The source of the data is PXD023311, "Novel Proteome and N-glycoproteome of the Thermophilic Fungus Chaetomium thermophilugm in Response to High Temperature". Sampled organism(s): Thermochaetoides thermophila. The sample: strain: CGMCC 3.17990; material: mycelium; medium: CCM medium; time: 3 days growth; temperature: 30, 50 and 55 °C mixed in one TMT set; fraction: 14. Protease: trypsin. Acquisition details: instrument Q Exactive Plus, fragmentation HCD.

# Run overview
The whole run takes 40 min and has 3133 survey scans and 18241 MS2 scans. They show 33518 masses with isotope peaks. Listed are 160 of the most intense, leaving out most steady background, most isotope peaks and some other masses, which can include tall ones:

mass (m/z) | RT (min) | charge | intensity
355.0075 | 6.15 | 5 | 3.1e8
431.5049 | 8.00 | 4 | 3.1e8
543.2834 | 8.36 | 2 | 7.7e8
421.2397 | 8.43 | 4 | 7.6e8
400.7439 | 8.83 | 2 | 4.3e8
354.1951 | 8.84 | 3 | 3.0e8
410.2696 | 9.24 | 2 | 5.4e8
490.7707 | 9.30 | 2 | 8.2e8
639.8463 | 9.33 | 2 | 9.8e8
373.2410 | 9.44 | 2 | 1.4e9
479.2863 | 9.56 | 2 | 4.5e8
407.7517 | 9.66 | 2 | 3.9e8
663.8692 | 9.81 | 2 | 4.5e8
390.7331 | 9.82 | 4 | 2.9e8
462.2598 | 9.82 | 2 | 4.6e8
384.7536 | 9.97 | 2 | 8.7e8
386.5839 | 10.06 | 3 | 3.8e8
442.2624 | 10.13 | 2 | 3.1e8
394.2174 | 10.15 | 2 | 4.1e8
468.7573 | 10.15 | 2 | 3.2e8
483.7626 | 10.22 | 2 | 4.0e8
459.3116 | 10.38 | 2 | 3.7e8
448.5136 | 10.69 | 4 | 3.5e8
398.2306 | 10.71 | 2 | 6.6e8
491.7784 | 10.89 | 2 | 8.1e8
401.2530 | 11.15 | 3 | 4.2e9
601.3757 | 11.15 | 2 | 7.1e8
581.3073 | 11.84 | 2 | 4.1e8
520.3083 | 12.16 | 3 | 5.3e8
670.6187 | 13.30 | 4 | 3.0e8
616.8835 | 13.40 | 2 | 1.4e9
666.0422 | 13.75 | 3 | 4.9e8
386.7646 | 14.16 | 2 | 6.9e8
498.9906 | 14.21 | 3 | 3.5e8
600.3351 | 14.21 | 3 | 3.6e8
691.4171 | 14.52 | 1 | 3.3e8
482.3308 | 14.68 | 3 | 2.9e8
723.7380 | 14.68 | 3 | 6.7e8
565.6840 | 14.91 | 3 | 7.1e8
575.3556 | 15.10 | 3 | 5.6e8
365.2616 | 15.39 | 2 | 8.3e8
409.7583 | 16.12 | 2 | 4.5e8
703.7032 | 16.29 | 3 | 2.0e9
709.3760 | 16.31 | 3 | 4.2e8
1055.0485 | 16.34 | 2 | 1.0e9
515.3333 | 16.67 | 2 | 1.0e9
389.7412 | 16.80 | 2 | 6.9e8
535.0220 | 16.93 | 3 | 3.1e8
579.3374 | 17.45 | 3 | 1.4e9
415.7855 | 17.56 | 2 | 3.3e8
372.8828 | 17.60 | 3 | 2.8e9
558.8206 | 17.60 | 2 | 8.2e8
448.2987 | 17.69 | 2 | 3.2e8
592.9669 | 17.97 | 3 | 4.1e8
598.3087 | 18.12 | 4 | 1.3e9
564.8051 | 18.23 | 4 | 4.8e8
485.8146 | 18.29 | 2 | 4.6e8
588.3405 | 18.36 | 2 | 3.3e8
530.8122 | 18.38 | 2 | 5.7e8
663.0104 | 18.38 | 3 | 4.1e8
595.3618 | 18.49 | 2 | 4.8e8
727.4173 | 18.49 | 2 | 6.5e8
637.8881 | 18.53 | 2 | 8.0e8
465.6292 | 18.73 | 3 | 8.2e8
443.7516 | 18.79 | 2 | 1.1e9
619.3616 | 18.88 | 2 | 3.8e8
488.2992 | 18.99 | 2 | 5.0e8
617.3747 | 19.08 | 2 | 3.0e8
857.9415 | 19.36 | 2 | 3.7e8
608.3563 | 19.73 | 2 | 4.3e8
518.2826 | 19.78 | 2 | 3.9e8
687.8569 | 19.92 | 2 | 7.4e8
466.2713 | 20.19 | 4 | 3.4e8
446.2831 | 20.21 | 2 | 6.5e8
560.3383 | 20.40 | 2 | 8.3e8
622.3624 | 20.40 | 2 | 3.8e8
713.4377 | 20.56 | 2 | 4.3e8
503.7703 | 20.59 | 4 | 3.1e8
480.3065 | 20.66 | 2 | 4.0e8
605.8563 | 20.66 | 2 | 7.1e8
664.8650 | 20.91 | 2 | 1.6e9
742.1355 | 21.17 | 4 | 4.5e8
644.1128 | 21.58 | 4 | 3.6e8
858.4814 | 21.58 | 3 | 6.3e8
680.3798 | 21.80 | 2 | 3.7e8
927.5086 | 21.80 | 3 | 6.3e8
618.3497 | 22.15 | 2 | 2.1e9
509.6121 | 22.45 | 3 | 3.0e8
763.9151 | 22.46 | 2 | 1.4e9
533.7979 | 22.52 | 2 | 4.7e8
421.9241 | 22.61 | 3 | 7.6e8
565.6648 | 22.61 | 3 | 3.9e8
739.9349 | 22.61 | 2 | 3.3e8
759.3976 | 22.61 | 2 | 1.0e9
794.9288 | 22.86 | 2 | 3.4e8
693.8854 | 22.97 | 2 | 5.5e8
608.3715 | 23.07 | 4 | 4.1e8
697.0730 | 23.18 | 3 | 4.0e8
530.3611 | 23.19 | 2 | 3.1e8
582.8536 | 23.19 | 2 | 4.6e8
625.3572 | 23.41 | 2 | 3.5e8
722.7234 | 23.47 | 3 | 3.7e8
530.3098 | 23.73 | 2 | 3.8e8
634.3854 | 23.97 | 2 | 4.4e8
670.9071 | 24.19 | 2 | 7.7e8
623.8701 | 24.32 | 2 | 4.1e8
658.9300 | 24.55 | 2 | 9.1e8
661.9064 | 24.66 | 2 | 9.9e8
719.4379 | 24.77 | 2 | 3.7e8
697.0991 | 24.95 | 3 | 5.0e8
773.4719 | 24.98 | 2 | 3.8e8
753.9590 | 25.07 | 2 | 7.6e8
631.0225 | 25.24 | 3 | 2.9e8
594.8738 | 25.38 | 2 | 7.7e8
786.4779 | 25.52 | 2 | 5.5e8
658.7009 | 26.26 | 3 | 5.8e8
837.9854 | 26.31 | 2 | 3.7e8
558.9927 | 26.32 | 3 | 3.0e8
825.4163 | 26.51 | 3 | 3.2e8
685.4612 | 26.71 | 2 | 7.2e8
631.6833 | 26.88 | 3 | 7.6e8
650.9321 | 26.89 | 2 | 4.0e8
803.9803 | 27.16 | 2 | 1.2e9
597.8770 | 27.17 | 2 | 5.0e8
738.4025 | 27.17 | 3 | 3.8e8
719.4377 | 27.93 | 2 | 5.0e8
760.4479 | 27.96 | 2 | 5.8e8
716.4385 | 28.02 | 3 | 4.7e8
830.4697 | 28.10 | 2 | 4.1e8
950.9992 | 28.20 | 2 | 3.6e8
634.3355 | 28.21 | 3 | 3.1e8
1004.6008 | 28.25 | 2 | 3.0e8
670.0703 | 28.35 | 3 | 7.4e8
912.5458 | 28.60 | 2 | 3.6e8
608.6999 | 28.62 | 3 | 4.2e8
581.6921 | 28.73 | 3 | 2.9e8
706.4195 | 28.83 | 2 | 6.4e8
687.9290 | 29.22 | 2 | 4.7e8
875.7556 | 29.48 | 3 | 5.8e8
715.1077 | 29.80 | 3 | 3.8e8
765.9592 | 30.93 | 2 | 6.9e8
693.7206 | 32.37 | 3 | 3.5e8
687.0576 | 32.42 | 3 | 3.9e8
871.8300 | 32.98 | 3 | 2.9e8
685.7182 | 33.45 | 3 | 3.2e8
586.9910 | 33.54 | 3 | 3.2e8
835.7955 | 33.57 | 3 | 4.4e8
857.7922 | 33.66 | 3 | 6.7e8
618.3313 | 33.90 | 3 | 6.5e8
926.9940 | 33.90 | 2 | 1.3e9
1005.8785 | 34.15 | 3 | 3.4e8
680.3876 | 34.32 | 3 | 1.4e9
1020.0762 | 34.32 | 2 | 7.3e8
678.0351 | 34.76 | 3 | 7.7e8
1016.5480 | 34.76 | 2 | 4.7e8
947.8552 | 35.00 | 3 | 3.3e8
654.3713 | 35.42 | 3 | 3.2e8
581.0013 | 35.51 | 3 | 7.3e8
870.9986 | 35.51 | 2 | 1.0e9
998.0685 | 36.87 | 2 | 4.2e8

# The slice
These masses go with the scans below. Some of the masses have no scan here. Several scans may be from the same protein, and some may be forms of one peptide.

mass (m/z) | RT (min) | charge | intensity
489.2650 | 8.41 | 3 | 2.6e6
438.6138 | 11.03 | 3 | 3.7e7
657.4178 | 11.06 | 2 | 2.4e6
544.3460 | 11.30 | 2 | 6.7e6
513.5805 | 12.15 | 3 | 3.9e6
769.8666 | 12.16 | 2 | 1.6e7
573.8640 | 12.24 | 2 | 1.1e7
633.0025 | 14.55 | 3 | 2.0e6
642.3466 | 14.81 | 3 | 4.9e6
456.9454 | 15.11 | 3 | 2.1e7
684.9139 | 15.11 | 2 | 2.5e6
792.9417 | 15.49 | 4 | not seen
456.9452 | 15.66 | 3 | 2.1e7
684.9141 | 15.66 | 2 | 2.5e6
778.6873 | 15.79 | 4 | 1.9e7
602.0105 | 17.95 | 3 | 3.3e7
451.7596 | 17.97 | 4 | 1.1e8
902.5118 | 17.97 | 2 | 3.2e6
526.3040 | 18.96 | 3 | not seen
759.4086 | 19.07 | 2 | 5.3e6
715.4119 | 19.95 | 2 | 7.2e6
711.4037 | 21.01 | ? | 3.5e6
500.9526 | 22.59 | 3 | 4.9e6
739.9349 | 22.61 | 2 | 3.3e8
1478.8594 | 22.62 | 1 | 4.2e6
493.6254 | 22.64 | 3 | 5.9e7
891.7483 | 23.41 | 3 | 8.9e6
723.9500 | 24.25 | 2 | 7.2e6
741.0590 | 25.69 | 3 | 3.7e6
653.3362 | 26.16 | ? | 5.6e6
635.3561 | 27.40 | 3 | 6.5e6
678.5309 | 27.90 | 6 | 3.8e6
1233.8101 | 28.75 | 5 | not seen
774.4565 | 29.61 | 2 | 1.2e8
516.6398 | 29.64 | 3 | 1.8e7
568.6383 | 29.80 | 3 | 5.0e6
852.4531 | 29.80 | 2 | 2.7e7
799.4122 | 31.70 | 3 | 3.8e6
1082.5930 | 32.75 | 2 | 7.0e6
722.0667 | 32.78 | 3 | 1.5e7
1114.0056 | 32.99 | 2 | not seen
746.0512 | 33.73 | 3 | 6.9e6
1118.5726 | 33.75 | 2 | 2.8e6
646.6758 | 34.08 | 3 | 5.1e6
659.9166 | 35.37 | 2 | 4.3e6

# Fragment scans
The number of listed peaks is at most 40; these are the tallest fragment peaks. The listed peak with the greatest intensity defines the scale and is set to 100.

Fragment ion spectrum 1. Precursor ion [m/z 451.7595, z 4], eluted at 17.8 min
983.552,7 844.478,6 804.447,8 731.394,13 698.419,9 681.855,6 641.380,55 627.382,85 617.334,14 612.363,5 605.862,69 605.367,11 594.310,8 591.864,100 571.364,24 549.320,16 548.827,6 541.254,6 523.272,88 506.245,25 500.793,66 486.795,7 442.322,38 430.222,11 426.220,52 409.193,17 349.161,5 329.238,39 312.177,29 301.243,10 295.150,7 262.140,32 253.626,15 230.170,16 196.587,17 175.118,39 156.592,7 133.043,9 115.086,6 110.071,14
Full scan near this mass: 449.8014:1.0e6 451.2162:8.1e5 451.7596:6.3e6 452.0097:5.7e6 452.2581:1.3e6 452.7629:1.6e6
Best hit: [TMT6plex]-VLEC[Carbamidomethyl]IRPLAPNHR, 99%
From: trimethyllysine dioxygenase (CTHT_0067480, G0SGT3, Chaetomium thermophilum)
Explained peaks: 175.118 is y1; 312.177 is y2; 156.592 is y2²⁺; 426.220 is y3; 523.272 is y4; 262.140 is y4²⁺; 594.310 is y5; 804.447 is y7; 617.334 is y10²⁺; 681.855 is y11²⁺; 329.238 is b1; 442.322 is b2; 571.364 is b3; 731.394 is b4; 844.478 is b5; 500.793 is b6²⁺; 549.320 is b7²⁺; 605.862 is b8²⁺; 641.380 is b9²⁺; 295.150 is y2-NH3; 409.193 is y3-NH3; 506.245 is y4-NH3; 253.626 is y4-NH3²⁺; 983.552 is b6-NH3; 301.243 is a1; 349.161 is internal PNH; 430.222 is internal C[Carbamidomethyl]IR; 110.071 is imm. H; 133.043 is imm. C(cam); 230.170 is cleaved tag

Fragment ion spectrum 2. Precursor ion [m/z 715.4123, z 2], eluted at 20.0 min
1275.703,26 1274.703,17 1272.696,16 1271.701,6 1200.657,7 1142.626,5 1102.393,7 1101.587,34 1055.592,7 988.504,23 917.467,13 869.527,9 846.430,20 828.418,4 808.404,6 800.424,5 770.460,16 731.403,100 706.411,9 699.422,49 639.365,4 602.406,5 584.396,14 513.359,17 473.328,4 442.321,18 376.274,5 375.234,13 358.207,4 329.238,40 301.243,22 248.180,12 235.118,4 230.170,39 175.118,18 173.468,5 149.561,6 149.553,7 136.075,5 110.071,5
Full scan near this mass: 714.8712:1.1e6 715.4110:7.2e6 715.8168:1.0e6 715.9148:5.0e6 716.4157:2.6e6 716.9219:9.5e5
Best hit: [TMT6plex]-VIAAN[Deamidated]AVGESLR, 99%
From: Putative bifunctional purine biosynthetic protein (CTHT_0070180, G0SHI9, Chaetomium thermophilum)
Explained peaks: 175.118 is y1; 375.234 is y3; 731.403 is y7; 846.430 is y8; 917.467 is y9; 988.504 is y10; 1101.587 is y11; 329.238 is b1; 442.321 is b2; 513.359 is b3; 584.396 is b4; 699.422 is b5; 770.460 is b6; 869.527 is b7; 1055.592 is b9; 1142.626 is b10; 358.207 is y3-NH3; 828.418 is y8-H2O; 301.243 is a1; 706.411 is precursor-H2O²⁺; 230.170 is cleaved tag

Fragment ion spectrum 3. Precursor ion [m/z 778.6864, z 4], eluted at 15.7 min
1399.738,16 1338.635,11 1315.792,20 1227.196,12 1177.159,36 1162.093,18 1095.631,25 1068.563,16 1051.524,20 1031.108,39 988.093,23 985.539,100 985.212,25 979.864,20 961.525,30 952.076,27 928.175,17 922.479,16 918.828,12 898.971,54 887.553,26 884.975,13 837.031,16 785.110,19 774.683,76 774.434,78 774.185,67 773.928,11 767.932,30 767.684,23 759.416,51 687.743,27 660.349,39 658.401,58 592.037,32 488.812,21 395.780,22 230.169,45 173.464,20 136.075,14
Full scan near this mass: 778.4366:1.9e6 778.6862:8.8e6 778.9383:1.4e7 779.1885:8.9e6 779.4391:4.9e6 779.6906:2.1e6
Best hit: [TMT6plex]-TSNQVYESAETK[TMT6plex]PLEGEGK[TMT6plex]K[TMT6plex], 99%
From: ATP synthase subunit gamma (CTHT_0057740, G0SCM3, Chaetomium thermophilum)
Explained peaks: 395.780 is y3²⁺; 488.812 is y5²⁺; 1315.792 is y8; 658.401 is y8²⁺; 837.031 is y9²⁺; 887.553 is y10²⁺; 592.037 is y10³⁺; 952.076 is y11²⁺; 1031.108 is y13²⁺; 687.743 is y13³⁺; 1095.631 is y14²⁺; 1177.159 is y15²⁺; 785.110 is y15³⁺; 660.349 is b4; 759.416 is b5; 922.479 is b6; 1051.524 is b7; 1338.635 is b10; 898.971 is b12²⁺; 1068.563 is b15²⁺; 774.185 is precursor-H2O⁴⁺; 774.434 is precursor-NH3⁴⁺; 136.075 is imm. Y; 230.169 is cleaved tag; 774.683 is precursor-NH3⁴⁺ isotope

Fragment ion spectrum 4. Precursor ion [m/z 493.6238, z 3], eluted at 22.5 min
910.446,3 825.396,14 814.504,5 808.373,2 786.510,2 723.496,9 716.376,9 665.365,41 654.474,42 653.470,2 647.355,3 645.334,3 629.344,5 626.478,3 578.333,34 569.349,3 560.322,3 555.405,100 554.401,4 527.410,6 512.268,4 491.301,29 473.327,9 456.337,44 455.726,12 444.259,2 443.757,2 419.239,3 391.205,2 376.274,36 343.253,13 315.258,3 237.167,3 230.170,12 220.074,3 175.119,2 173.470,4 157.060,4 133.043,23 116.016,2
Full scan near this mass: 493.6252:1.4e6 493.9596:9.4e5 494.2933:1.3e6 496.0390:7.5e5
Best hit: [TMT6plex]-LLVVC[Carbamidomethyl]SSDK[TMT6plex], 99%
From: ATP synthase subunit gamma (CTHT_0057740, G0SCM3, Chaetomium thermophilum)
Explained peaks: 376.274 is y1; 491.301 is y2; 578.333 is y3; 665.365 is y4; 825.396 is y5; 512.268 is y7²⁺; 343.253 is b1; 456.337 is b2; 555.405 is b3; 654.474 is b4; 814.504 is b5; 560.322 is y3-H2O; 647.355 is y4-H2O; 808.373 is y5-NH3; 315.258 is a1; 527.410 is a3; 626.478 is a4; 786.510 is a5; 133.043 is imm. C(cam); 230.170 is cleaved tag

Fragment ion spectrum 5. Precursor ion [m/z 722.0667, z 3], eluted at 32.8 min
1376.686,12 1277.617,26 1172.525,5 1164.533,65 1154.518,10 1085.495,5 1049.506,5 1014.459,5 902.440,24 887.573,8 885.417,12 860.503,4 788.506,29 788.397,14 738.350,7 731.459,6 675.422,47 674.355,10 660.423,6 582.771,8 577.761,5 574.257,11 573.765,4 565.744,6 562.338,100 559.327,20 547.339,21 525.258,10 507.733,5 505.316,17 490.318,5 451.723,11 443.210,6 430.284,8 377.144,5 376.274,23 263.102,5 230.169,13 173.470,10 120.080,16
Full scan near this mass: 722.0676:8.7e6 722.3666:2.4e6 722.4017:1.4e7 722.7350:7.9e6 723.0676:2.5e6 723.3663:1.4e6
Best hit: [TMT6plex]-SLEN[Deamidated]NNFDLVILGEK[TMT6plex], 95%
From: ATP synthase subunit gamma (CTHT_0057740, G0SCM3, Chaetomium thermophilum)
Explained peaks: 376.274 is y1; 505.316 is y2; 562.338 is y3; 675.422 is y4; 788.506 is y5; 887.573 is y6; 430.284 is b2; 559.327 is b3; 674.355 is b4; 788.397 is b5; 902.440 is b6; 1049.506 is b7; 1164.533 is b8; 1277.617 is b9; 1376.686 is b10; 885.417 is b6-NH3; 263.102 is internal FD; 377.144 is internal NFD; 120.080 is imm. F; 230.169 is cleaved tag

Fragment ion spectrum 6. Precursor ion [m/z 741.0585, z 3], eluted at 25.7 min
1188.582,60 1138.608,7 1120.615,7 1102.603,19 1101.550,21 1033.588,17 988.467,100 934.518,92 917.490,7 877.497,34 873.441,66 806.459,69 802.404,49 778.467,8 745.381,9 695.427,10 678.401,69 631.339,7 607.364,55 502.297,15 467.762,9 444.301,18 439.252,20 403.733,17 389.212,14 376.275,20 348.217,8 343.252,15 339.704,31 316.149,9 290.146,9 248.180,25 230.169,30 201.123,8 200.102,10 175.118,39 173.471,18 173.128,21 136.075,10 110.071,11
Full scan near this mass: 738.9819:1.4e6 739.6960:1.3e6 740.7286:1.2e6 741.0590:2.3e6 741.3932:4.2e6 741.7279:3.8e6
Best hit: [TMT6plex]-LTYAQAGVSIDAGNELVDR, 99%
From: Putative bifunctional purine biosynthetic protein (CTHT_0070180, G0SHI9, Chaetomium thermophilum)
Explained peaks: 175.118 is y1; 290.146 is y2; 389.212 is y3; 502.297 is y4; 631.339 is y5; 745.381 is y6; 802.404 is y7; 873.441 is y8; 988.467 is y9; 1101.550 is y10; 1188.582 is y11; 343.252 is b1; 444.301 is b2; 607.364 is b3; 678.401 is b4; 806.459 is b5; 877.497 is b6; 934.518 is b7; 1033.588 is b8; 1120.615 is b9; 917.490 is b7-NH3; 1102.603 is b9-H2O; 778.467 is a5; 173.128 is internal SI-CO; 200.102 is internal AQ; 201.123 is internal SI; 316.149 is internal SID; 136.075 is imm. Y; 230.169 is cleaved tag

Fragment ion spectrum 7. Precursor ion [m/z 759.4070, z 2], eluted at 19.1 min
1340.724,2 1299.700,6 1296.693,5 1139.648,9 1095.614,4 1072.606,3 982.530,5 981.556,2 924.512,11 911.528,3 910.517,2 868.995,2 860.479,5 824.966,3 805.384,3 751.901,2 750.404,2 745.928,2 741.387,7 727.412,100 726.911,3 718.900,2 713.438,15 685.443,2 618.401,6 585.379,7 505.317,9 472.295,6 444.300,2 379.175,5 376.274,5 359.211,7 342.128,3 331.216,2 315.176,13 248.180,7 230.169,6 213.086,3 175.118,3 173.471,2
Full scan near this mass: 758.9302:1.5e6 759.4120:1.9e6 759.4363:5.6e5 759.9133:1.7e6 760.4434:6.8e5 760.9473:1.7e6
Best hit: [TMT6plex]-EILQPTIDGM[Oxidation]R, 90%
From: Putative bifunctional purine biosynthetic protein (CTHT_0070180, G0SHI9, Chaetomium thermophilum)
Explained peaks: 175.118 is y1; 379.175 is y3; 805.384 is y7; 359.211 is b1; 472.295 is b2; 585.379 is b3; 713.438 is b4; 1139.648 is b8; 315.176 is y3-CH4SO; 741.387 is y7-CH4SO; 982.530 is y9-CH4SO; 1095.614 is y10-CH4SO; 331.216 is a1; 444.300 is a2; 685.443 is a4; 727.412 is precursor-CH4SO²⁺; 750.404 is precursor-H2O²⁺; 230.169 is cleaved tag

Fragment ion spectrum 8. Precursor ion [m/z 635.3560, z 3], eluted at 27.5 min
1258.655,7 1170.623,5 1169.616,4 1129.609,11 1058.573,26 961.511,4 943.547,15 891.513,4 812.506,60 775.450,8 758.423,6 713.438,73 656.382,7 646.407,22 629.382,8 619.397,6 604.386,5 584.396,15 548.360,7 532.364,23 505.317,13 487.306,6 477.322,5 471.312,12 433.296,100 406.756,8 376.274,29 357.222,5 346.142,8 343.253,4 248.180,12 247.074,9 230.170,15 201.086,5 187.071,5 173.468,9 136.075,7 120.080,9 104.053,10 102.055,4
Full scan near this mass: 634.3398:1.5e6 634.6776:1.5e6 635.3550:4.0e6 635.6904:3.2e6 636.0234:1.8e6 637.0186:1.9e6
Best hit: [TMT6plex]-IQLEVMDAENVGK[TMT6plex], 99%
From: Putative lipid-binding protein (CTHT_0056130, G0SC68, Chaetomium thermophilum)
Explained peaks: 376.274 is y1; 433.296 is y2; 532.364 is y3; 646.407 is y4; 775.450 is y5; 961.511 is y7; 343.253 is b1; 471.312 is b2; 584.396 is b3; 713.438 is b4; 812.506 is b5; 943.547 is b6; 1058.573 is b7; 1129.609 is b8; 1258.655 is b9; 629.382 is y4-NH3; 758.423 is y5-NH3; 187.071 is internal DA; 201.086 is internal AE; 247.074 is internal MD; 346.142 is internal VMD; 102.055 is imm. E; 104.053 is imm. M; 230.170 is cleaved tag

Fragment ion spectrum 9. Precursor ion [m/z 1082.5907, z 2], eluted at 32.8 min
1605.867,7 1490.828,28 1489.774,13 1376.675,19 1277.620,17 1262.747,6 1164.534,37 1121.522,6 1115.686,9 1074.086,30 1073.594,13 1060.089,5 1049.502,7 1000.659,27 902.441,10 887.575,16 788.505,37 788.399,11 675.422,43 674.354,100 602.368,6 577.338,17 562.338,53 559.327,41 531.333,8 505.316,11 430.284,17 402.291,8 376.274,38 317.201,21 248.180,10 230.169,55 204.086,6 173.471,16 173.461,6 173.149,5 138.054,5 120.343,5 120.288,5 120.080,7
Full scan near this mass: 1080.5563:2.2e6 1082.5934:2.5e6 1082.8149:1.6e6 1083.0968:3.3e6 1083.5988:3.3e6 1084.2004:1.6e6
Same neutral mass as scan 5, in a different charge state and at about the same time. Recurring here: scan 5's b9, b10, y1, y2, y3, y4, y5 and y6.
Best hit: [TMT6plex]-SLEN[Deamidated]NNFDLVILGEK[TMT6plex], 99%
From: ATP synthase subunit gamma (CTHT_0057740, G0SCM3, Chaetomium thermophilum)
Explained peaks: 376.274 is y1; 505.316 is y2; 562.338 is y3; 675.422 is y4; 788.505 is y5; 887.575 is y6; 1000.659 is y7; 1115.686 is y8; 1262.747 is y9; 1490.828 is y11; 1605.867 is y12; 317.201 is b1; 430.284 is b2; 559.327 is b3; 674.354 is b4; 788.399 is b5; 902.441 is b6; 1049.502 is b7; 1164.534 is b8; 1277.620 is b9; 1376.675 is b10; 1489.774 is b11; 402.291 is a2; 531.333 is a3; 1073.594 is precursor-H2O²⁺; 1074.086 is precursor-NH3²⁺; 120.080 is imm. F; 230.169 is cleaved tag

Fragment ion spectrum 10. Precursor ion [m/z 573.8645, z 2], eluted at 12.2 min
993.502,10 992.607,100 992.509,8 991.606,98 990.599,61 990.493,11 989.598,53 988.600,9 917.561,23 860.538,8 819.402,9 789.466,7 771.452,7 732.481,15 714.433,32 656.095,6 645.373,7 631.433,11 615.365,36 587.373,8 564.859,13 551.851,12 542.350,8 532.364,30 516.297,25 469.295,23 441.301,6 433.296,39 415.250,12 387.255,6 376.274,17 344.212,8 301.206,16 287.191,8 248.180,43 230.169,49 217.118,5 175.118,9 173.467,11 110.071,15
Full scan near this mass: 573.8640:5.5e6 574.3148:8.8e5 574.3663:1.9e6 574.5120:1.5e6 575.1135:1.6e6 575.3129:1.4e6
Best hit: [TMT6plex]-GGATVVGK[TMT6plex], 99%
From: Putative lipid-binding protein (CTHT_0056130, G0SC68, Chaetomium thermophilum)
Explained peaks: 376.274 is y1; 433.296 is y2; 532.364 is y3; 631.433 is y4; 732.481 is y5; 860.538 is y7; 287.191 is b1; 344.212 is b2; 415.250 is b3; 516.297 is b4; 615.365 is b5; 714.433 is b6; 771.452 is b7; 387.255 is a3; 587.373 is a5; 564.859 is precursor-H2O²⁺; 230.169 is cleaved tag

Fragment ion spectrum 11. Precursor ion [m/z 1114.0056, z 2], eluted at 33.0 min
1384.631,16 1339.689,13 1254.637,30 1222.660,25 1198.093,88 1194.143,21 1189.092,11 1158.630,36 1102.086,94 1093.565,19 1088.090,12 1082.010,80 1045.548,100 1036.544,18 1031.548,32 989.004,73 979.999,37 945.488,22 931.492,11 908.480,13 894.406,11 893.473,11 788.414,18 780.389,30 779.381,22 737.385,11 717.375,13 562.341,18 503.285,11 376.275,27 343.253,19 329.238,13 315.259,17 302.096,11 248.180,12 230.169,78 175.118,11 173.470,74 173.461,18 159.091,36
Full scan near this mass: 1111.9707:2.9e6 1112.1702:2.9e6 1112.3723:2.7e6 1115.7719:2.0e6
Best hit: [TMT6plex]-IC[Carbamidomethyl]GGYINFDDFM[Oxidation]STWR, 90%
From: trimethyllysine dioxygenase (CTHT_0067480, G0SGT3, Chaetomium thermophilum)
Explained peaks: 175.118 is y1; 343.253 is b1; 503.285 is b2; 780.389 is b5; 893.473 is b6; 1384.631 is b10; 779.381 is y6-CH4SO; 894.406 is y7-CH4SO; 315.259 is a1; 1082.010 is precursor-CH4SO²⁺; 159.091 is imm. W; 230.169 is cleaved tag

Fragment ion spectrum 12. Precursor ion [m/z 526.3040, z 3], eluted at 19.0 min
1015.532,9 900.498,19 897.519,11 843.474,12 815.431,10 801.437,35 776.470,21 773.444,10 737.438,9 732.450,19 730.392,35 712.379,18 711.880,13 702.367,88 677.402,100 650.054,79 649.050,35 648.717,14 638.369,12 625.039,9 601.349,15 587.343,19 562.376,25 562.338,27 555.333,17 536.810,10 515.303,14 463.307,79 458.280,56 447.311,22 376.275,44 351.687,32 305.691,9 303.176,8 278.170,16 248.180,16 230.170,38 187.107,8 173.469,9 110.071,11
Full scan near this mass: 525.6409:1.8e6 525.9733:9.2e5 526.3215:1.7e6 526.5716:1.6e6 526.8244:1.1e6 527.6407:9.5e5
Best hit: [TMT6plex]-VEPM[Oxidation]VVDVSK[TMT6plex], 99%
From: Putative short-chain protein (CTHT_0010790, G0S0P8, Chaetomium thermophilum)
Explained peaks: 376.275 is y1; 463.307 is y2; 562.376 is y3; 677.402 is y4; 776.470 is y5; 458.280 is b2; 555.333 is b3; 702.367 is b4; 801.437 is b5; 900.498 is b6; 1015.532 is b7; 638.369 is b4-CH4SO; 737.438 is b5-CH4SO; 773.444 is a5; 187.107 is internal VS; 230.170 is cleaved tag

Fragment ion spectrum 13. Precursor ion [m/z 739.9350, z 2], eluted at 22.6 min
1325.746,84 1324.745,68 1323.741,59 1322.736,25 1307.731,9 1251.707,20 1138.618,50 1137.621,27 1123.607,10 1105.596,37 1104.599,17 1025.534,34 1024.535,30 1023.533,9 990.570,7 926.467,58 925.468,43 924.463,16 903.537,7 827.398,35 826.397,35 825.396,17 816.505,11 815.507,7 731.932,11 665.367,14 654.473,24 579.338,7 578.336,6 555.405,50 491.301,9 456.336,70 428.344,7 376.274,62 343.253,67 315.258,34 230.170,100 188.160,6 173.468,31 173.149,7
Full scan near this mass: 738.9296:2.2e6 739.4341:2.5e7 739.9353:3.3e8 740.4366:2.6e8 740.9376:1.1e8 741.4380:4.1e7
Same neutral mass as scan 4, in a different charge state and at about the same time. Recurring here: scan 4's b2, b3, b4, y1, y2, y3, y4 and y5.
Best hit: [TMT6plex]-LLVVC[Carbamidomethyl]SSDK[TMT6plex], 99%
From: ATP synthase subunit gamma (CTHT_0057740, G0SCM3, Chaetomium thermophilum)
Explained peaks: 376.274 is y1; 491.301 is y2; 578.336 is y3; 665.367 is y4; 825.396 is y5; 924.463 is y6; 1023.533 is y7; 343.253 is b1; 456.336 is b2; 555.405 is b3; 654.473 is b4; 315.258 is a1; 428.344 is a2; 230.170 is cleaved tag

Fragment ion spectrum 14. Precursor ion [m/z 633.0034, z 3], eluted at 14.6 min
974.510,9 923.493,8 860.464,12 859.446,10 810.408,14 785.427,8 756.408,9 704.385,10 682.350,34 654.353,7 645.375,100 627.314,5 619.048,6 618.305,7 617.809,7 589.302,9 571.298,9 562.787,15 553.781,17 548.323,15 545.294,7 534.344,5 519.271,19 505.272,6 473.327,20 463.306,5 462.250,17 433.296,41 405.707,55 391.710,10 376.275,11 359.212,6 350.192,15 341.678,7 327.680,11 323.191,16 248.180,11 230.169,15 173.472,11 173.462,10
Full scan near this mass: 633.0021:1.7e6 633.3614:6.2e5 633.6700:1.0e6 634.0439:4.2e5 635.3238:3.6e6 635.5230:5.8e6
Best hit: [TMT6plex]-EWHQLNSQPDGK[TMT6plex], 99%
From: LIM-domain binding protein-domain-containing protein (CTHT_0004980, G0RY08, Chaetomium thermophilum)
Explained peaks: 376.275 is y1; 433.296 is y2; 548.323 is y3; 645.375 is y4; 323.191 is y4²⁺; 860.464 is y6; 974.510 is y7; 359.212 is b1; 545.294 is b2; 682.350 is b3; 341.678 is b3²⁺; 810.408 is b4; 405.707 is b4²⁺; 923.493 is b5; 462.250 is b5²⁺; 519.271 is b6²⁺; 562.787 is b7²⁺; 756.408 is y5-NH3; 553.781 is b7-H2O²⁺; 617.809 is b8-H2O²⁺; 618.305 is b8-NH3²⁺; 654.353 is a3; 230.169 is cleaved tag

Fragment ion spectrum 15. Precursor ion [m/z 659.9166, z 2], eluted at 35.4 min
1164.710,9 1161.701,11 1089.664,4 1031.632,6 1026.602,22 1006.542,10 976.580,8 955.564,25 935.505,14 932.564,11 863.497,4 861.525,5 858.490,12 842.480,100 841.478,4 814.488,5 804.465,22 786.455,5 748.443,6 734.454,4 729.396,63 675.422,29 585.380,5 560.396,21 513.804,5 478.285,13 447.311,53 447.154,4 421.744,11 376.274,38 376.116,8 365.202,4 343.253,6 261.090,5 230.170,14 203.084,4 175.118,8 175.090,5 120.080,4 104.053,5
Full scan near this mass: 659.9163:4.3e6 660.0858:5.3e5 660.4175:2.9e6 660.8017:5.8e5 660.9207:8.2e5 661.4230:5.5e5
Best hit: [TMT6plex]-LLEYLAVLR, 90%
From: Lon protease homolog 2, peroxisomal (CTHT_0033370, G0S5R7, Chaetomium thermophilum)
Explained peaks: 175.118 is y1; 734.454 is y6; 863.497 is y7; 976.580 is y8; 343.253 is b1; 585.380 is b3; 748.443 is b4; 861.525 is b5; 932.564 is b6; 1031.632 is b7; 230.170 is cleaved tag

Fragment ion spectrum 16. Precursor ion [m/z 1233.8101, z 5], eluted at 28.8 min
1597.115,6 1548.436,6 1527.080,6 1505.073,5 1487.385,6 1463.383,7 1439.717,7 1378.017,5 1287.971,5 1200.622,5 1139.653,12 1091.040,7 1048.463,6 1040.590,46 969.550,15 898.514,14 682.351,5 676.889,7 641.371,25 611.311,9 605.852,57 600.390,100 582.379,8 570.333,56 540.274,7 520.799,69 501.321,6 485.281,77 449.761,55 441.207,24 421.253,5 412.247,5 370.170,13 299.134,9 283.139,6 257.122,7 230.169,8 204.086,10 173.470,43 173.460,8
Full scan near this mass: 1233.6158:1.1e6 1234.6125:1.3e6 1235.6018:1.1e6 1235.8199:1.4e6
Best hit: no confident match

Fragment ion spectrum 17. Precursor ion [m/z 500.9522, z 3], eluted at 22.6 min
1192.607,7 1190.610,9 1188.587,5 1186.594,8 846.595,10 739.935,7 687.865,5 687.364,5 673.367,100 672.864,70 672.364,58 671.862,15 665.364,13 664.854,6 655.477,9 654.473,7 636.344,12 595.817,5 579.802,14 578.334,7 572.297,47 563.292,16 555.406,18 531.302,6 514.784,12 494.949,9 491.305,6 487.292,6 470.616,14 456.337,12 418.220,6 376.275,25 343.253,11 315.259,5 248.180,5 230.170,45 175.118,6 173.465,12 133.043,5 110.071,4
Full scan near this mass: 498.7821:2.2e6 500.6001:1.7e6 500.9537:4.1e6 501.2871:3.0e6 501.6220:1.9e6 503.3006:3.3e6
Best hit: none found

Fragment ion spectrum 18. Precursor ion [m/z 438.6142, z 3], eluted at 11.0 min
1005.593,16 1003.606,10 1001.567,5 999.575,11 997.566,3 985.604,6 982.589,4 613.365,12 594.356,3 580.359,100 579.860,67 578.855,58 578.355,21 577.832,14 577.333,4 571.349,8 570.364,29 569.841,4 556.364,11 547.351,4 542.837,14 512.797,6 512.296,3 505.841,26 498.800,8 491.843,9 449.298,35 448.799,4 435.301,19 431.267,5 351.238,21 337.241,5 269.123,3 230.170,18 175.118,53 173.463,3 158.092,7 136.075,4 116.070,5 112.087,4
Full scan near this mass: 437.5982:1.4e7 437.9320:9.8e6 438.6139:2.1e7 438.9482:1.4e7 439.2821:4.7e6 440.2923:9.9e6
Best hit: [TMT6plex]-GGK[TMT6plex]PVLER, 98%
From: ER membrane protein complex subunit 10 (CTHT_0013520, G0S1G5, Chaetomium thermophilum)
Explained peaks: 175.118 is y1; 613.365 is y5; 351.238 is b3²⁺; 449.298 is b5²⁺; 505.841 is b6²⁺; 570.364 is b7²⁺; 158.092 is y1-NH3; 112.087 is imm. R-NH3; 230.170 is cleaved tag

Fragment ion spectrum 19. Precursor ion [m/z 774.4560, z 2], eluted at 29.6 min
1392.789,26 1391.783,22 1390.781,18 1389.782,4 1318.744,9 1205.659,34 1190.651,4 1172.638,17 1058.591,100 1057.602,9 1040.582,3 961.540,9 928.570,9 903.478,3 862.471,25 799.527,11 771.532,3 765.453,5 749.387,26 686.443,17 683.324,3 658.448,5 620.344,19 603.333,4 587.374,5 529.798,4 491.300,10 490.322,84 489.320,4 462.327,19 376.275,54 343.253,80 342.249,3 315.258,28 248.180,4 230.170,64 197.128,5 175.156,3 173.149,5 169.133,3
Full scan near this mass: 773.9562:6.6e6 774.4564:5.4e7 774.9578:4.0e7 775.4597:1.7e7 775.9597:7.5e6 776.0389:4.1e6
Best hit: [TMT6plex]-LFPVIEEDK[TMT6plex], 99%
From: trimethyllysine dioxygenase (CTHT_0067480, G0SGT3, Chaetomium thermophilum)
Explained peaks: 376.275 is y1; 491.300 is y2; 620.344 is y3; 749.387 is y4; 862.471 is y5; 961.540 is y6; 1058.591 is y7; 529.798 is y7²⁺; 1205.659 is y8; 603.333 is y8²⁺; 343.253 is b1; 490.322 is b2; 587.374 is b3; 686.443 is b4; 799.527 is b5; 928.570 is b6; 1057.602 is b7; 1172.638 is b8; 1040.582 is y7-H2O; 315.258 is a1; 462.327 is a2; 658.448 is a4; 771.532 is a5; 765.453 is precursor-H2O²⁺; 169.133 is internal PV-CO; 197.128 is internal PV; 683.324 is internal PVIEED; 230.170 is cleaved tag

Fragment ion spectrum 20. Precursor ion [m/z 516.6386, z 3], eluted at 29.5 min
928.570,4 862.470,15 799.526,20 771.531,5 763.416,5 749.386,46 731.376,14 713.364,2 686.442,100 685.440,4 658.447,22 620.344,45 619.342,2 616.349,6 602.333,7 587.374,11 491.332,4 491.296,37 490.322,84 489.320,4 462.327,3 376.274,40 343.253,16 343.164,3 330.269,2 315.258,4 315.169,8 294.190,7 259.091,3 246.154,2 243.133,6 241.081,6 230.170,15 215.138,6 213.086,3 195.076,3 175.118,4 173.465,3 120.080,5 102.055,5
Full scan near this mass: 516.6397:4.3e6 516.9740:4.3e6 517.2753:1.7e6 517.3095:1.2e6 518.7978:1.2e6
The same neutral mass as scan 19, at another charge and at about the same time. The peaks in common include that scan's b3, b4, b5, b6, y1, y3, y4 and y5.
Best hit: [TMT6plex]-LFPVIEEDK[TMT6plex], 99%
From: trimethyllysine dioxygenase (CTHT_0067480, G0SGT3, Chaetomium thermophilum)
Explained peaks: 376.274 is y1; 246.154 is y2²⁺; 620.344 is y3; 749.386 is y4; 862.470 is y5; 343.253 is b1; 490.322 is b2; 587.374 is b3; 686.442 is b4; 799.526 is b5; 928.570 is b6; 602.333 is y3-H2O; 731.376 is y4-H2O; 315.258 is a1; 462.327 is a2; 658.447 is a4; 771.531 is a5; 215.138 is internal IE-CO; 241.081 is internal EE-H2O; 243.133 is internal IE; 259.091 is internal EE; 102.055 is imm. E; 120.080 is imm. F; 230.170 is cleaved tag

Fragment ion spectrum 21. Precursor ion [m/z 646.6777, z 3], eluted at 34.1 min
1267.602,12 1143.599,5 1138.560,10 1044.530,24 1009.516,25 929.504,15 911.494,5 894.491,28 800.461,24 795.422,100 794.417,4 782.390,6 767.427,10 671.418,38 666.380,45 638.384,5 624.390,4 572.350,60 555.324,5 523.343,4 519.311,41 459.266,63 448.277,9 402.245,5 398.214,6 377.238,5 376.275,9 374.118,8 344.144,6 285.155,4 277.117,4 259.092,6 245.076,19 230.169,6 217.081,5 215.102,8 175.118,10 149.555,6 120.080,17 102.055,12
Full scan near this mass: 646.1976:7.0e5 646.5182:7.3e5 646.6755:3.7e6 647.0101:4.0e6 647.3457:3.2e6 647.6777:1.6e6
Best hit: [TMT6plex]-FAAFEVDEEVLGNLR, 99%
From: ATP synthase subunit gamma (CTHT_0057740, G0SCM3, Chaetomium thermophilum)
Explained peaks: 175.118 is y1; 402.245 is y3; 459.266 is y4; 572.350 is y5; 671.418 is y6; 800.461 is y7; 929.504 is y8; 1044.530 is y9; 1143.599 is y10; 377.238 is b1; 448.277 is b2; 519.311 is b3; 666.380 is b4; 795.422 is b5; 894.491 is b6; 1009.516 is b7; 1138.560 is b8; 1267.602 is b9; 555.324 is y5-NH3; 911.494 is y8-H2O; 638.384 is a4; 767.427 is a5; 215.102 is internal VD; 217.081 is internal DE-CO; 245.076 is internal DE; 259.092 is internal EE; 277.117 is internal FE; 285.155 is internal LGN; 344.144 is internal EVD; 374.118 is internal DEE; 102.055 is imm. E; 120.080 is imm. F; 230.169 is cleaved tag

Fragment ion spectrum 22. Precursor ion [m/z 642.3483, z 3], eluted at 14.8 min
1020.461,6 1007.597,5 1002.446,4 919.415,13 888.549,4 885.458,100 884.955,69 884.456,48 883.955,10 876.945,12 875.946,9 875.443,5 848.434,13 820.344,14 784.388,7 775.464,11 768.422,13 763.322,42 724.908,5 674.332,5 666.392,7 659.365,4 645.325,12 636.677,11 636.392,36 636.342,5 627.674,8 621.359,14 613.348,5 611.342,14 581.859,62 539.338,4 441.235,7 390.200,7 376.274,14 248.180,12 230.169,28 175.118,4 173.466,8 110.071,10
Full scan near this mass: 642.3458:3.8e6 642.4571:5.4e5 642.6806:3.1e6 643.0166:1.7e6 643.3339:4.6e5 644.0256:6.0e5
Best hit: [TMT6plex]-C[Carbamidomethyl]SGNDGVTIRPYK[TMT6plex], 99%
From: trimethyllysine dioxygenase (CTHT_0067480, G0SGT3, Chaetomium thermophilum)
Explained peaks: 376.274 is y1; 539.338 is y2; 636.392 is y3; 581.859 is y8²⁺; 724.908 is y11²⁺; 768.422 is y12²⁺; 390.200 is b1; 763.322 is b5; 820.344 is b6; 919.415 is b7; 1020.461 is b8; 645.325 is b10²⁺; 775.464 is y4-NH3; 888.549 is y5-NH3; 1002.446 is b8-H2O; 636.342 is precursor-H2O³⁺; 636.677 is precursor-NH3³⁺; 230.169 is cleaved tag

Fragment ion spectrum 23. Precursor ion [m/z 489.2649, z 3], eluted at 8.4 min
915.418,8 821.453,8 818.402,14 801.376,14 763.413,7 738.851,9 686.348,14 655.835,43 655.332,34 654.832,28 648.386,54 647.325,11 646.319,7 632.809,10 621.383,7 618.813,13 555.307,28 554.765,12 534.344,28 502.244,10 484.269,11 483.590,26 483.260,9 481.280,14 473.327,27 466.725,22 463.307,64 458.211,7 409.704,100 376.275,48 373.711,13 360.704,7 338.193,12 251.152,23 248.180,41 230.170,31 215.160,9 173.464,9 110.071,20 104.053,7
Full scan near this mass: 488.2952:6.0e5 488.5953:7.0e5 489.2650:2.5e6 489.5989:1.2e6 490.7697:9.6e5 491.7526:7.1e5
Best hit: [TMT6plex]-RN[Deamidated]AMDNASK[TMT6plex], 99%
From: ATP synthase subunit gamma (CTHT_0057740, G0SCM3, Chaetomium thermophilum)
Explained peaks: 376.275 is y1; 463.307 is y2; 534.344 is y3; 648.386 is y4; 763.413 is y5; 251.152 is b2²⁺; 818.402 is b5; 409.704 is b5²⁺; 466.725 is b6²⁺; 502.244 is b7²⁺; 484.269 is b2-NH3; 555.307 is b3-NH3; 686.348 is b4-NH3; 801.376 is b5-NH3; 915.418 is b6-NH3; 458.211 is b6-NH3²⁺; 483.260 is precursor-H2O³⁺; 483.590 is precursor-NH3³⁺; 104.053 is imm. M; 230.170 is cleaved tag

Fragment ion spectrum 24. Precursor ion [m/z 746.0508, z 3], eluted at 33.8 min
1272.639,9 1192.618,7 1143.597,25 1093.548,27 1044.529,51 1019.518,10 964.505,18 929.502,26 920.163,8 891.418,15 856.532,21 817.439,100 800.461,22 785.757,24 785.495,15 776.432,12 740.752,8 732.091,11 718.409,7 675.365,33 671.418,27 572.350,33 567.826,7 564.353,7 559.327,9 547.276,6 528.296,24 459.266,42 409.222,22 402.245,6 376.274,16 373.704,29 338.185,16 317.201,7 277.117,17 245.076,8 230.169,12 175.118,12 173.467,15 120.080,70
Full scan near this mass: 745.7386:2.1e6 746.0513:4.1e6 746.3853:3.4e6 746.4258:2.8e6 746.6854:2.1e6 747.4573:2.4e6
Compared with scan 21, the neutral mass is about 298.12 Da heavier. The peaks in common include that scan's y3, y4, y5, y6, y7, y8, y9 and y10. Moved by the same mass: scan 21's b1 to 675.365 (b4 here), b3 to 817.439 (b6 here), b4 to 964.505 (b7 here), b5 to 1093.548 (b8 here), b6 to 1192.618 (b9 here).
Best hit: [TMT6plex]-SPNFAAFEVDEEVLGNLR, 99%
From: ATP synthase subunit gamma (CTHT_0057740, G0SCM3, Chaetomium thermophilum)
Explained peaks: 175.118 is y1; 402.245 is y3; 459.266 is y4; 572.350 is y5; 671.418 is y6; 800.461 is y7; 929.502 is y8; 1044.529 is y9; 1143.597 is y10; 1272.639 is y11; 317.201 is b1; 528.296 is b3; 675.365 is b4; 817.439 is b6; 964.505 is b7; 1093.548 is b8; 1192.618 is b9; 245.076 is internal DE; 277.117 is internal FE; 120.080 is imm. F; 230.169 is cleaved tag

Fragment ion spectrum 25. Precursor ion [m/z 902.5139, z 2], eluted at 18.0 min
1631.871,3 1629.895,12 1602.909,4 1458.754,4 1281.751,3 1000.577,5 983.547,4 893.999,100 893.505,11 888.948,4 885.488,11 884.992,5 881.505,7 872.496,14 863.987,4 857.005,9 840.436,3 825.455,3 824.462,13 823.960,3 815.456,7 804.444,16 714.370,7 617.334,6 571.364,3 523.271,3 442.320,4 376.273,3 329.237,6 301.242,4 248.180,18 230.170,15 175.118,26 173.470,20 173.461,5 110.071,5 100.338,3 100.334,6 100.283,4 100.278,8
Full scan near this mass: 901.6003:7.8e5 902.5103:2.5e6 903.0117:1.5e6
The same neutral mass as scan 1, at another charge and at about the same time. Recurring here: scan 1's b1, b2, b3, y1, y4, y7 and y10²⁺.
Best hit: [TMT6plex]-VLEC[Carbamidomethyl]IRPLAPNHR, 99%
From: trimethyllysine dioxygenase (CTHT_0067480, G0SGT3, Chaetomium thermophilum)
Explained peaks: 175.118 is y1; 523.271 is y4; 804.444 is y7; 617.334 is y10²⁺; 329.237 is b1; 442.320 is b2; 571.364 is b3; 1000.577 is b6; 1281.751 is b9; 1629.895 is b12; 815.456 is b12²⁺; 1458.754 is y12-NH3; 983.547 is b6-NH3; 301.242 is a1; 893.505 is precursor-H2O²⁺; 893.999 is precursor-NH3²⁺; 110.071 is imm. H; 230.170 is cleaved tag

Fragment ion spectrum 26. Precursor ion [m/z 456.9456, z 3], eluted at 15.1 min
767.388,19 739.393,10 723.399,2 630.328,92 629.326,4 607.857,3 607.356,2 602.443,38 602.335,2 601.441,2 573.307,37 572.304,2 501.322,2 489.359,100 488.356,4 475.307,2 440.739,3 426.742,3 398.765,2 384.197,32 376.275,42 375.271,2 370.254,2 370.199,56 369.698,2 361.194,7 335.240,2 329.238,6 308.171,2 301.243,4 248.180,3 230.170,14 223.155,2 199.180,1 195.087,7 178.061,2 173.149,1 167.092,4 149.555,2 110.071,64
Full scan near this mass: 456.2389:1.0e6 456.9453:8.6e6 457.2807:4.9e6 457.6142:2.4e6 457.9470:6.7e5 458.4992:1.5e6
Best hit: [TMT6plex]-VEDGHILK[TMT6plex], 99%
From: Cyanovirin-N domain-containing protein (CTHT_0021100, G0S3H9, Chaetomium thermophilum)
Explained peaks: 376.275 is y1; 489.359 is y2; 602.443 is y3; 370.254 is y4²⁺; 398.765 is y5²⁺; 329.238 is b1; 573.307 is b3; 630.328 is b4; 767.388 is b5; 384.197 is b5²⁺; 440.739 is b6²⁺; 301.243 is a1; 602.335 is a4; 739.393 is a5; 167.092 is internal GH-CO; 195.087 is internal GH; 308.171 is internal GHI; 110.071 is imm. H; 230.170 is cleaved tag

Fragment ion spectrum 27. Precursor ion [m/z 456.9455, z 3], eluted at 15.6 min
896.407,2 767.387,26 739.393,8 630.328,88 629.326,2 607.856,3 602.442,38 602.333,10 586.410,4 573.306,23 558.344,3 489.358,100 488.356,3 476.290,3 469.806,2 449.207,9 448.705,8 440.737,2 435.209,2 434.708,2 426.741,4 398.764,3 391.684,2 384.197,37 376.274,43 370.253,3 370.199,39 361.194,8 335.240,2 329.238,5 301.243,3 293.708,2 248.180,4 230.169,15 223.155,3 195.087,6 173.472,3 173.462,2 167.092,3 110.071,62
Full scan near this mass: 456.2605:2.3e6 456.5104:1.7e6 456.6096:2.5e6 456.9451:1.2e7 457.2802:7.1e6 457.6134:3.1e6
Same precursor as scan 26. Recurring here: that scan's b5, b5²⁺, b6²⁺, y1, y2, y3, y4²⁺ and y5²⁺.
Best hit: [TMT6plex]-VEDGHILK[TMT6plex], 99%
From: Cyanovirin-N domain-containing protein (CTHT_0021100, G0S3H9, Chaetomium thermophilum)
Explained peaks: 376.274 is y1; 489.358 is y2; 602.442 is y3; 370.253 is y4²⁺; 398.764 is y5²⁺; 329.238 is b1; 573.306 is b3; 630.328 is b4; 767.387 is b5; 384.197 is b5²⁺; 440.737 is b6²⁺; 301.243 is a1; 602.333 is a4; 739.393 is a5; 167.092 is internal GH-CO; 195.087 is internal GH; 110.071 is imm. H; 230.169 is cleaved tag

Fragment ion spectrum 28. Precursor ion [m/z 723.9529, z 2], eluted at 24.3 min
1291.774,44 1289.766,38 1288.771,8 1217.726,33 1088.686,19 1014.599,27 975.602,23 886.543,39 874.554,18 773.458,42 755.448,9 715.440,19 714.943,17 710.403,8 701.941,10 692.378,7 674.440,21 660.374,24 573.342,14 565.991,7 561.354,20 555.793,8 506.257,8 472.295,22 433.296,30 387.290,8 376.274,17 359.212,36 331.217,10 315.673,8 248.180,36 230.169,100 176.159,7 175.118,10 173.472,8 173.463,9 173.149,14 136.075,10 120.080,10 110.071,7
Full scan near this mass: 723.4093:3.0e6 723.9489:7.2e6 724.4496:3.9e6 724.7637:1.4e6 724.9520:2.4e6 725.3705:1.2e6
Best hit: [TMT6plex]-EISSVLRGK[TMT6plex], 55%
From: Lon protease homolog 2, peroxisomal (CTHT_0033370, G0S5R7, Chaetomium thermophilum), if the peptide is right
Explained peaks: 376.274 is y1; 433.296 is y2; 975.602 is y7; 1088.686 is y8; 359.212 is b1; 472.295 is b2; 331.217 is a1; 714.943 is precursor-H2O²⁺; 715.440 is precursor-NH3²⁺; 230.169 is cleaved tag

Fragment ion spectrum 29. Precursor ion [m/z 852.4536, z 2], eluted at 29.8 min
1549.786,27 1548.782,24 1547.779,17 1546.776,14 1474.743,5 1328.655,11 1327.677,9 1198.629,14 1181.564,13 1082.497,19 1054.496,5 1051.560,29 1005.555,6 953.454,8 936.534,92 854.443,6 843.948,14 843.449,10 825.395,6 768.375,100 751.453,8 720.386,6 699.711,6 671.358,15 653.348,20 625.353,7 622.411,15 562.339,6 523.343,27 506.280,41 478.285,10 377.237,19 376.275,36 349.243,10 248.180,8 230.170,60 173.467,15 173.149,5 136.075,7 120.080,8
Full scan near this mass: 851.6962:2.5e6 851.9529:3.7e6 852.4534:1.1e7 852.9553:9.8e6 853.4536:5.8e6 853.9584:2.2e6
Best hit: [TMT6plex]-FEFN[Deamidated]GQEVFK[TMT6plex], 99%
From: Putative lipid-binding protein (CTHT_0056130, G0SC68, Chaetomium thermophilum)
Explained peaks: 376.275 is y1; 523.343 is y2; 622.411 is y3; 751.453 is y4; 936.534 is y6; 1051.560 is y7; 1198.629 is y8; 1327.677 is y9; 377.237 is b1; 506.280 is b2; 653.348 is b3; 768.375 is b4; 825.395 is b5; 953.454 is b6; 1082.497 is b7; 1181.564 is b8; 349.243 is a1; 478.285 is a2; 625.353 is a3; 1054.496 is a7; 843.449 is precursor-H2O²⁺; 843.948 is precursor-NH3²⁺; 120.080 is imm. F; 230.170 is cleaved tag

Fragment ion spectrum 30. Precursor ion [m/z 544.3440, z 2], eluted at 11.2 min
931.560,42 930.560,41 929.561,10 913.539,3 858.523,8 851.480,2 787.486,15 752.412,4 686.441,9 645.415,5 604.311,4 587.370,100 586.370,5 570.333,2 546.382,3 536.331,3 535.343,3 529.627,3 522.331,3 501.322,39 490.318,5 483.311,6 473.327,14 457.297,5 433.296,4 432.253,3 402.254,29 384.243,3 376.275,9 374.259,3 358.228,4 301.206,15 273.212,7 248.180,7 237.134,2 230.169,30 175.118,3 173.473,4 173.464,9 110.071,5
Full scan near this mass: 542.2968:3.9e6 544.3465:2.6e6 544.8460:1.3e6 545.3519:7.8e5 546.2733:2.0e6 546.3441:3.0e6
Best hit: [TMT6plex]-ATVPGGK[TMT6plex], 99%
From: 6-phosphofructo-2-kinase/fructose-2, 6-bisphosphatase-like protein (CTHT_0028610, G0S7S1, Chaetomium thermophilum)
Explained peaks: 376.275 is y1; 433.296 is y2; 490.318 is y3; 587.370 is y4; 686.441 is y5; 787.486 is y6; 301.206 is b1; 402.254 is b2; 501.322 is b3; 384.243 is b2-H2O; 483.311 is b3-H2O; 273.212 is a1; 374.259 is a2; 473.327 is a3; 535.343 is precursor-H2O²⁺; 230.169 is cleaved tag
Another precursor seems to contribute: [TMT6plex]-SESAPAAAAPATK[TMT6plex] [z=3] - 604.311 is b4; 645.415 is y4; 858.523 is y7; 929.561 is y8

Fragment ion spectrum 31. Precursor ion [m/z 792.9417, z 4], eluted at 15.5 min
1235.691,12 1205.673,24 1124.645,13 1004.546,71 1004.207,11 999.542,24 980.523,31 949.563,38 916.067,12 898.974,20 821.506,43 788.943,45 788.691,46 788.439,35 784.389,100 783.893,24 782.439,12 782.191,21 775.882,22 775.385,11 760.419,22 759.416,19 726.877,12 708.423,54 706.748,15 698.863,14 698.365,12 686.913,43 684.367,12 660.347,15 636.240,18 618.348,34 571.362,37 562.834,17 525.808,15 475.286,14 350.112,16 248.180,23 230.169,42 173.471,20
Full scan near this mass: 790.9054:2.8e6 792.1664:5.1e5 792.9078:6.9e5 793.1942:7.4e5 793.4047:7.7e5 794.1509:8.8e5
Best hit: [TMT6plex]-TSNQVYESAETK[TMT6plex]PLEGE[Carbamidomethyl]GK[TMT6plex]K[TMT6plex], 20%; [TMT6plex]-TSNQVYESAETK[TMT6plex]PLE[Carbamidomethyl]GEGK[TMT6plex]K[TMT6plex], 20%
Too few site-determining ions to place the modification firmly.
From: ATP synthase subunit gamma (CTHT_0057740, G0SCM3, Chaetomium thermophilum), if the peptide is right
Explained peaks (first sequence): 686.913 is y8²⁺; 916.067 is y10²⁺; 706.748 is y13³⁺; 1205.673 is y15²⁺; 660.347 is b4; 759.416 is b5; 898.974 is b12²⁺; 788.439 is precursor-H2O⁴⁺; 788.691 is precursor-NH3⁴⁺; 230.169 is cleaved tag; 788.943 is precursor-NH3⁴⁺ isotope

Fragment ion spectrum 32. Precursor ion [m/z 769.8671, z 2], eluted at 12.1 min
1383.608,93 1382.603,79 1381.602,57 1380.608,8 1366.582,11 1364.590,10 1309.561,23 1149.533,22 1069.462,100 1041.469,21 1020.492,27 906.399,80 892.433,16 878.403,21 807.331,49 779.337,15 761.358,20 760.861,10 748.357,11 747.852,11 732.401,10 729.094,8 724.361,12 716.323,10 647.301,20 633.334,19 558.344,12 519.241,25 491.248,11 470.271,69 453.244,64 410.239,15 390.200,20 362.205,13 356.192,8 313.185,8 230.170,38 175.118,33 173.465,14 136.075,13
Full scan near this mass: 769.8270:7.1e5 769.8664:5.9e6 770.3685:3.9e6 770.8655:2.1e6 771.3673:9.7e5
Best hit: [TMT6plex]-C[Carbamidomethyl]EQC[Carbamidomethyl]VYPPTR, 99%
From: trimethyllysine dioxygenase (CTHT_0067480, G0SGT3, Chaetomium thermophilum)
Explained peaks: 175.118 is y1; 470.271 is y4; 633.334 is y5; 732.401 is y6; 892.433 is y7; 1020.492 is y8; 1149.533 is y9; 390.200 is b1; 519.241 is b2; 647.301 is b3; 807.331 is b4; 906.399 is b5; 1069.462 is b6; 356.192 is y3-NH3; 453.244 is y4-NH3; 362.205 is a1; 491.248 is a2; 779.337 is a4; 878.403 is a5; 1041.469 is a6; 760.861 is precursor-H2O²⁺; 761.358 is precursor-NH3²⁺; 136.075 is imm. Y; 230.170 is cleaved tag

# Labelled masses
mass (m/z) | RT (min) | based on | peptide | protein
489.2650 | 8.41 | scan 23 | [TMT6plex]-RN[Deamidated]AMDNASK[TMT6plex] | ATP synthase subunit gamma (G0SCM3)
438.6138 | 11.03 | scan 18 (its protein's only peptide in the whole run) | [TMT6plex]-GGK[TMT6plex]PVLER | ER membrane protein complex subunit 10 (G0S1G5) (rests on one peptide)
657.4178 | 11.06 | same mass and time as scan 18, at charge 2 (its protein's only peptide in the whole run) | [TMT6plex]-GGK[TMT6plex]PVLER | ER membrane protein complex subunit 10 (G0S1G5) (rests on one peptide)
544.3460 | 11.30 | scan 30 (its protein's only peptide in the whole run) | [TMT6plex]-ATVPGGK[TMT6plex] | 6-phosphofructo-2-kinase/fructose-2, 6-bisphosphatase-like protein (G0S7S1) (rests on one peptide)
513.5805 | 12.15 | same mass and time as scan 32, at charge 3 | [TMT6plex]-C[Carbamidomethyl]EQC[Carbamidomethyl]VYPPTR | trimethyllysine dioxygenase (G0SGT3)
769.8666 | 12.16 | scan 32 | [TMT6plex]-C[Carbamidomethyl]EQC[Carbamidomethyl]VYPPTR | trimethyllysine dioxygenase (G0SGT3)
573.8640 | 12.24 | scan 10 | [TMT6plex]-GGATVVGK[TMT6plex] | Putative lipid-binding protein (G0SC68)
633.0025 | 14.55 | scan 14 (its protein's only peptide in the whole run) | [TMT6plex]-EWHQLNSQPDGK[TMT6plex] | LIM-domain binding protein-domain-containing protein (G0RY08) (rests on one peptide)
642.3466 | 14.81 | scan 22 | [TMT6plex]-C[Carbamidomethyl]SGNDGVTIRPYK[TMT6plex] | trimethyllysine dioxygenase (G0SGT3)
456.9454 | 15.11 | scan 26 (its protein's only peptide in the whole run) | [TMT6plex]-VEDGHILK[TMT6plex] | Cyanovirin-N domain-containing protein (G0S3H9) (rests on one peptide)
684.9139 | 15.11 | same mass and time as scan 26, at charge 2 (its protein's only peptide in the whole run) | [TMT6plex]-VEDGHILK[TMT6plex] | Cyanovirin-N domain-containing protein (G0S3H9) (rests on one peptide)
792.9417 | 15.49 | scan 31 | [TMT6plex]-TSNQVYESAETK[TMT6plex]PLEGE[Carbamidomethyl]GK[TMT6plex]K[TMT6plex] (only a guess) | ATP synthase subunit gamma (G0SCM3), if the peptide is right
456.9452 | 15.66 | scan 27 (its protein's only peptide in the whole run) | [TMT6plex]-VEDGHILK[TMT6plex] | Cyanovirin-N domain-containing protein (G0S3H9) (rests on one peptide)
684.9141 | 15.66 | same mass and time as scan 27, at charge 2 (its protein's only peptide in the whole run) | [TMT6plex]-VEDGHILK[TMT6plex] | Cyanovirin-N domain-containing protein (G0S3H9) (rests on one peptide)
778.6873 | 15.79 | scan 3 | [TMT6plex]-TSNQVYESAETK[TMT6plex]PLEGEGK[TMT6plex]K[TMT6plex] | ATP synthase subunit gamma (G0SCM3)
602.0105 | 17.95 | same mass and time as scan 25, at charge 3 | [TMT6plex]-VLEC[Carbamidomethyl]IRPLAPNHR | trimethyllysine dioxygenase (G0SGT3)
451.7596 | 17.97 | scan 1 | [TMT6plex]-VLEC[Carbamidomethyl]IRPLAPNHR | trimethyllysine dioxygenase (G0SGT3)
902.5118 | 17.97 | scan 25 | [TMT6plex]-VLEC[Carbamidomethyl]IRPLAPNHR | trimethyllysine dioxygenase (G0SGT3)
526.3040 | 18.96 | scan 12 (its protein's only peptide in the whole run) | [TMT6plex]-VEPM[Oxidation]VVDVSK[TMT6plex] | Putative short-chain protein (G0S0P8) (rests on one peptide)
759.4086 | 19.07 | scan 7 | [TMT6plex]-EILQPTIDGM[Oxidation]R | Putative bifunctional purine biosynthetic protein (G0SHI9)
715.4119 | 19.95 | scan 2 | [TMT6plex]-VIAAN[Deamidated]AVGESLR | Putative bifunctional purine biosynthetic protein (G0SHI9)
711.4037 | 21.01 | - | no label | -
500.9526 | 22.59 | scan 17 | no label | -
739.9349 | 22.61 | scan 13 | [TMT6plex]-LLVVC[Carbamidomethyl]SSDK[TMT6plex] | ATP synthase subunit gamma (G0SCM3)
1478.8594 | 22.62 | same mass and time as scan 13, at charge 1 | [TMT6plex]-LLVVC[Carbamidomethyl]SSDK[TMT6plex] | ATP synthase subunit gamma (G0SCM3)
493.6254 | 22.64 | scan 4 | [TMT6plex]-LLVVC[Carbamidomethyl]SSDK[TMT6plex] | ATP synthase subunit gamma (G0SCM3)
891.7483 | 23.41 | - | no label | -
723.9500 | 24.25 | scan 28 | [TMT6plex]-EISSVLRGK[TMT6plex] (uncertain) | Lon protease homolog 2, peroxisomal (G0S5R7), if the peptide is right
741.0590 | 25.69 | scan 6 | [TMT6plex]-LTYAQAGVSIDAGNELVDR | Putative bifunctional purine biosynthetic protein (G0SHI9)
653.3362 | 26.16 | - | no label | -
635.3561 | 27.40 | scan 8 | [TMT6plex]-IQLEVMDAENVGK[TMT6plex] | Putative lipid-binding protein (G0SC68)
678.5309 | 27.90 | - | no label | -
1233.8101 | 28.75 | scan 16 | no label | -
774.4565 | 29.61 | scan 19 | [TMT6plex]-LFPVIEEDK[TMT6plex] | trimethyllysine dioxygenase (G0SGT3)
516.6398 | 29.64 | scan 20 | [TMT6plex]-LFPVIEEDK[TMT6plex] | trimethyllysine dioxygenase (G0SGT3)
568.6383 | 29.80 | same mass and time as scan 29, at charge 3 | [TMT6plex]-FEFN[Deamidated]GQEVFK[TMT6plex] | Putative lipid-binding protein (G0SC68)
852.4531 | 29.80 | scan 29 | [TMT6plex]-FEFN[Deamidated]GQEVFK[TMT6plex] | Putative lipid-binding protein (G0SC68)
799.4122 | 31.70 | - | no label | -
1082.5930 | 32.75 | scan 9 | [TMT6plex]-SLEN[Deamidated]NNFDLVILGEK[TMT6plex] | ATP synthase subunit gamma (G0SCM3)
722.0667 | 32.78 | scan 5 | [TMT6plex]-SLEN[Deamidated]NNFDLVILGEK[TMT6plex] | ATP synthase subunit gamma (G0SCM3)
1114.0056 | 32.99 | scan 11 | [TMT6plex]-IC[Carbamidomethyl]GGYINFDDFM[Oxidation]STWR | trimethyllysine dioxygenase (G0SGT3)
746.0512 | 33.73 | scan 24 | [TMT6plex]-SPNFAAFEVDEEVLGNLR | ATP synthase subunit gamma (G0SCM3)
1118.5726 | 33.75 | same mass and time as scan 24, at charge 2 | [TMT6plex]-SPNFAAFEVDEEVLGNLR | ATP synthase subunit gamma (G0SCM3)
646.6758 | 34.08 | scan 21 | [TMT6plex]-FAAFEVDEEVLGNLR | ATP synthase subunit gamma (G0SCM3)
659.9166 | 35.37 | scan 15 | [TMT6plex]-LLEYLAVLR | Lon protease homolog 2, peroxisomal (G0S5R7)

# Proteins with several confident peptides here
- Scans 1, 11, 19, 20, 22, 25 and 32: 5 peptides of trimethyllysine dioxygenase (CTHT_0067480, G0SGT3, Chaetomium thermophilum). These scans cover residues 96-108, 125-134, 351-372 and 450-465 of its 480 residues.
- Scans 2, 6 and 7: 3 peptides of Putative bifunctional purine biosynthetic protein (CTHT_0070180, G0SHI9, Chaetomium thermophilum). These scans cover residues 253-263, 386-397 and 435-453 of its 786 residues.
- Scans 3, 4, 5, 9, 13, 21, 23 and 24: 6 peptides of ATP synthase subunit gamma (CTHT_0057740, G0SCM3, Chaetomium thermophilum). These scans cover residues 74-93, 95-103, 121-135, 211-228 and 252-260 of its 298 residues. Scan 31 may belong here too.
- Scans 8, 10 and 29: 3 peptides of Putative lipid-binding protein (CTHT_0056130, G0SC68, Chaetomium thermophilum). These scans cover residues 785-797, 1122-1131 and 1249-1256 of its 1993 residues.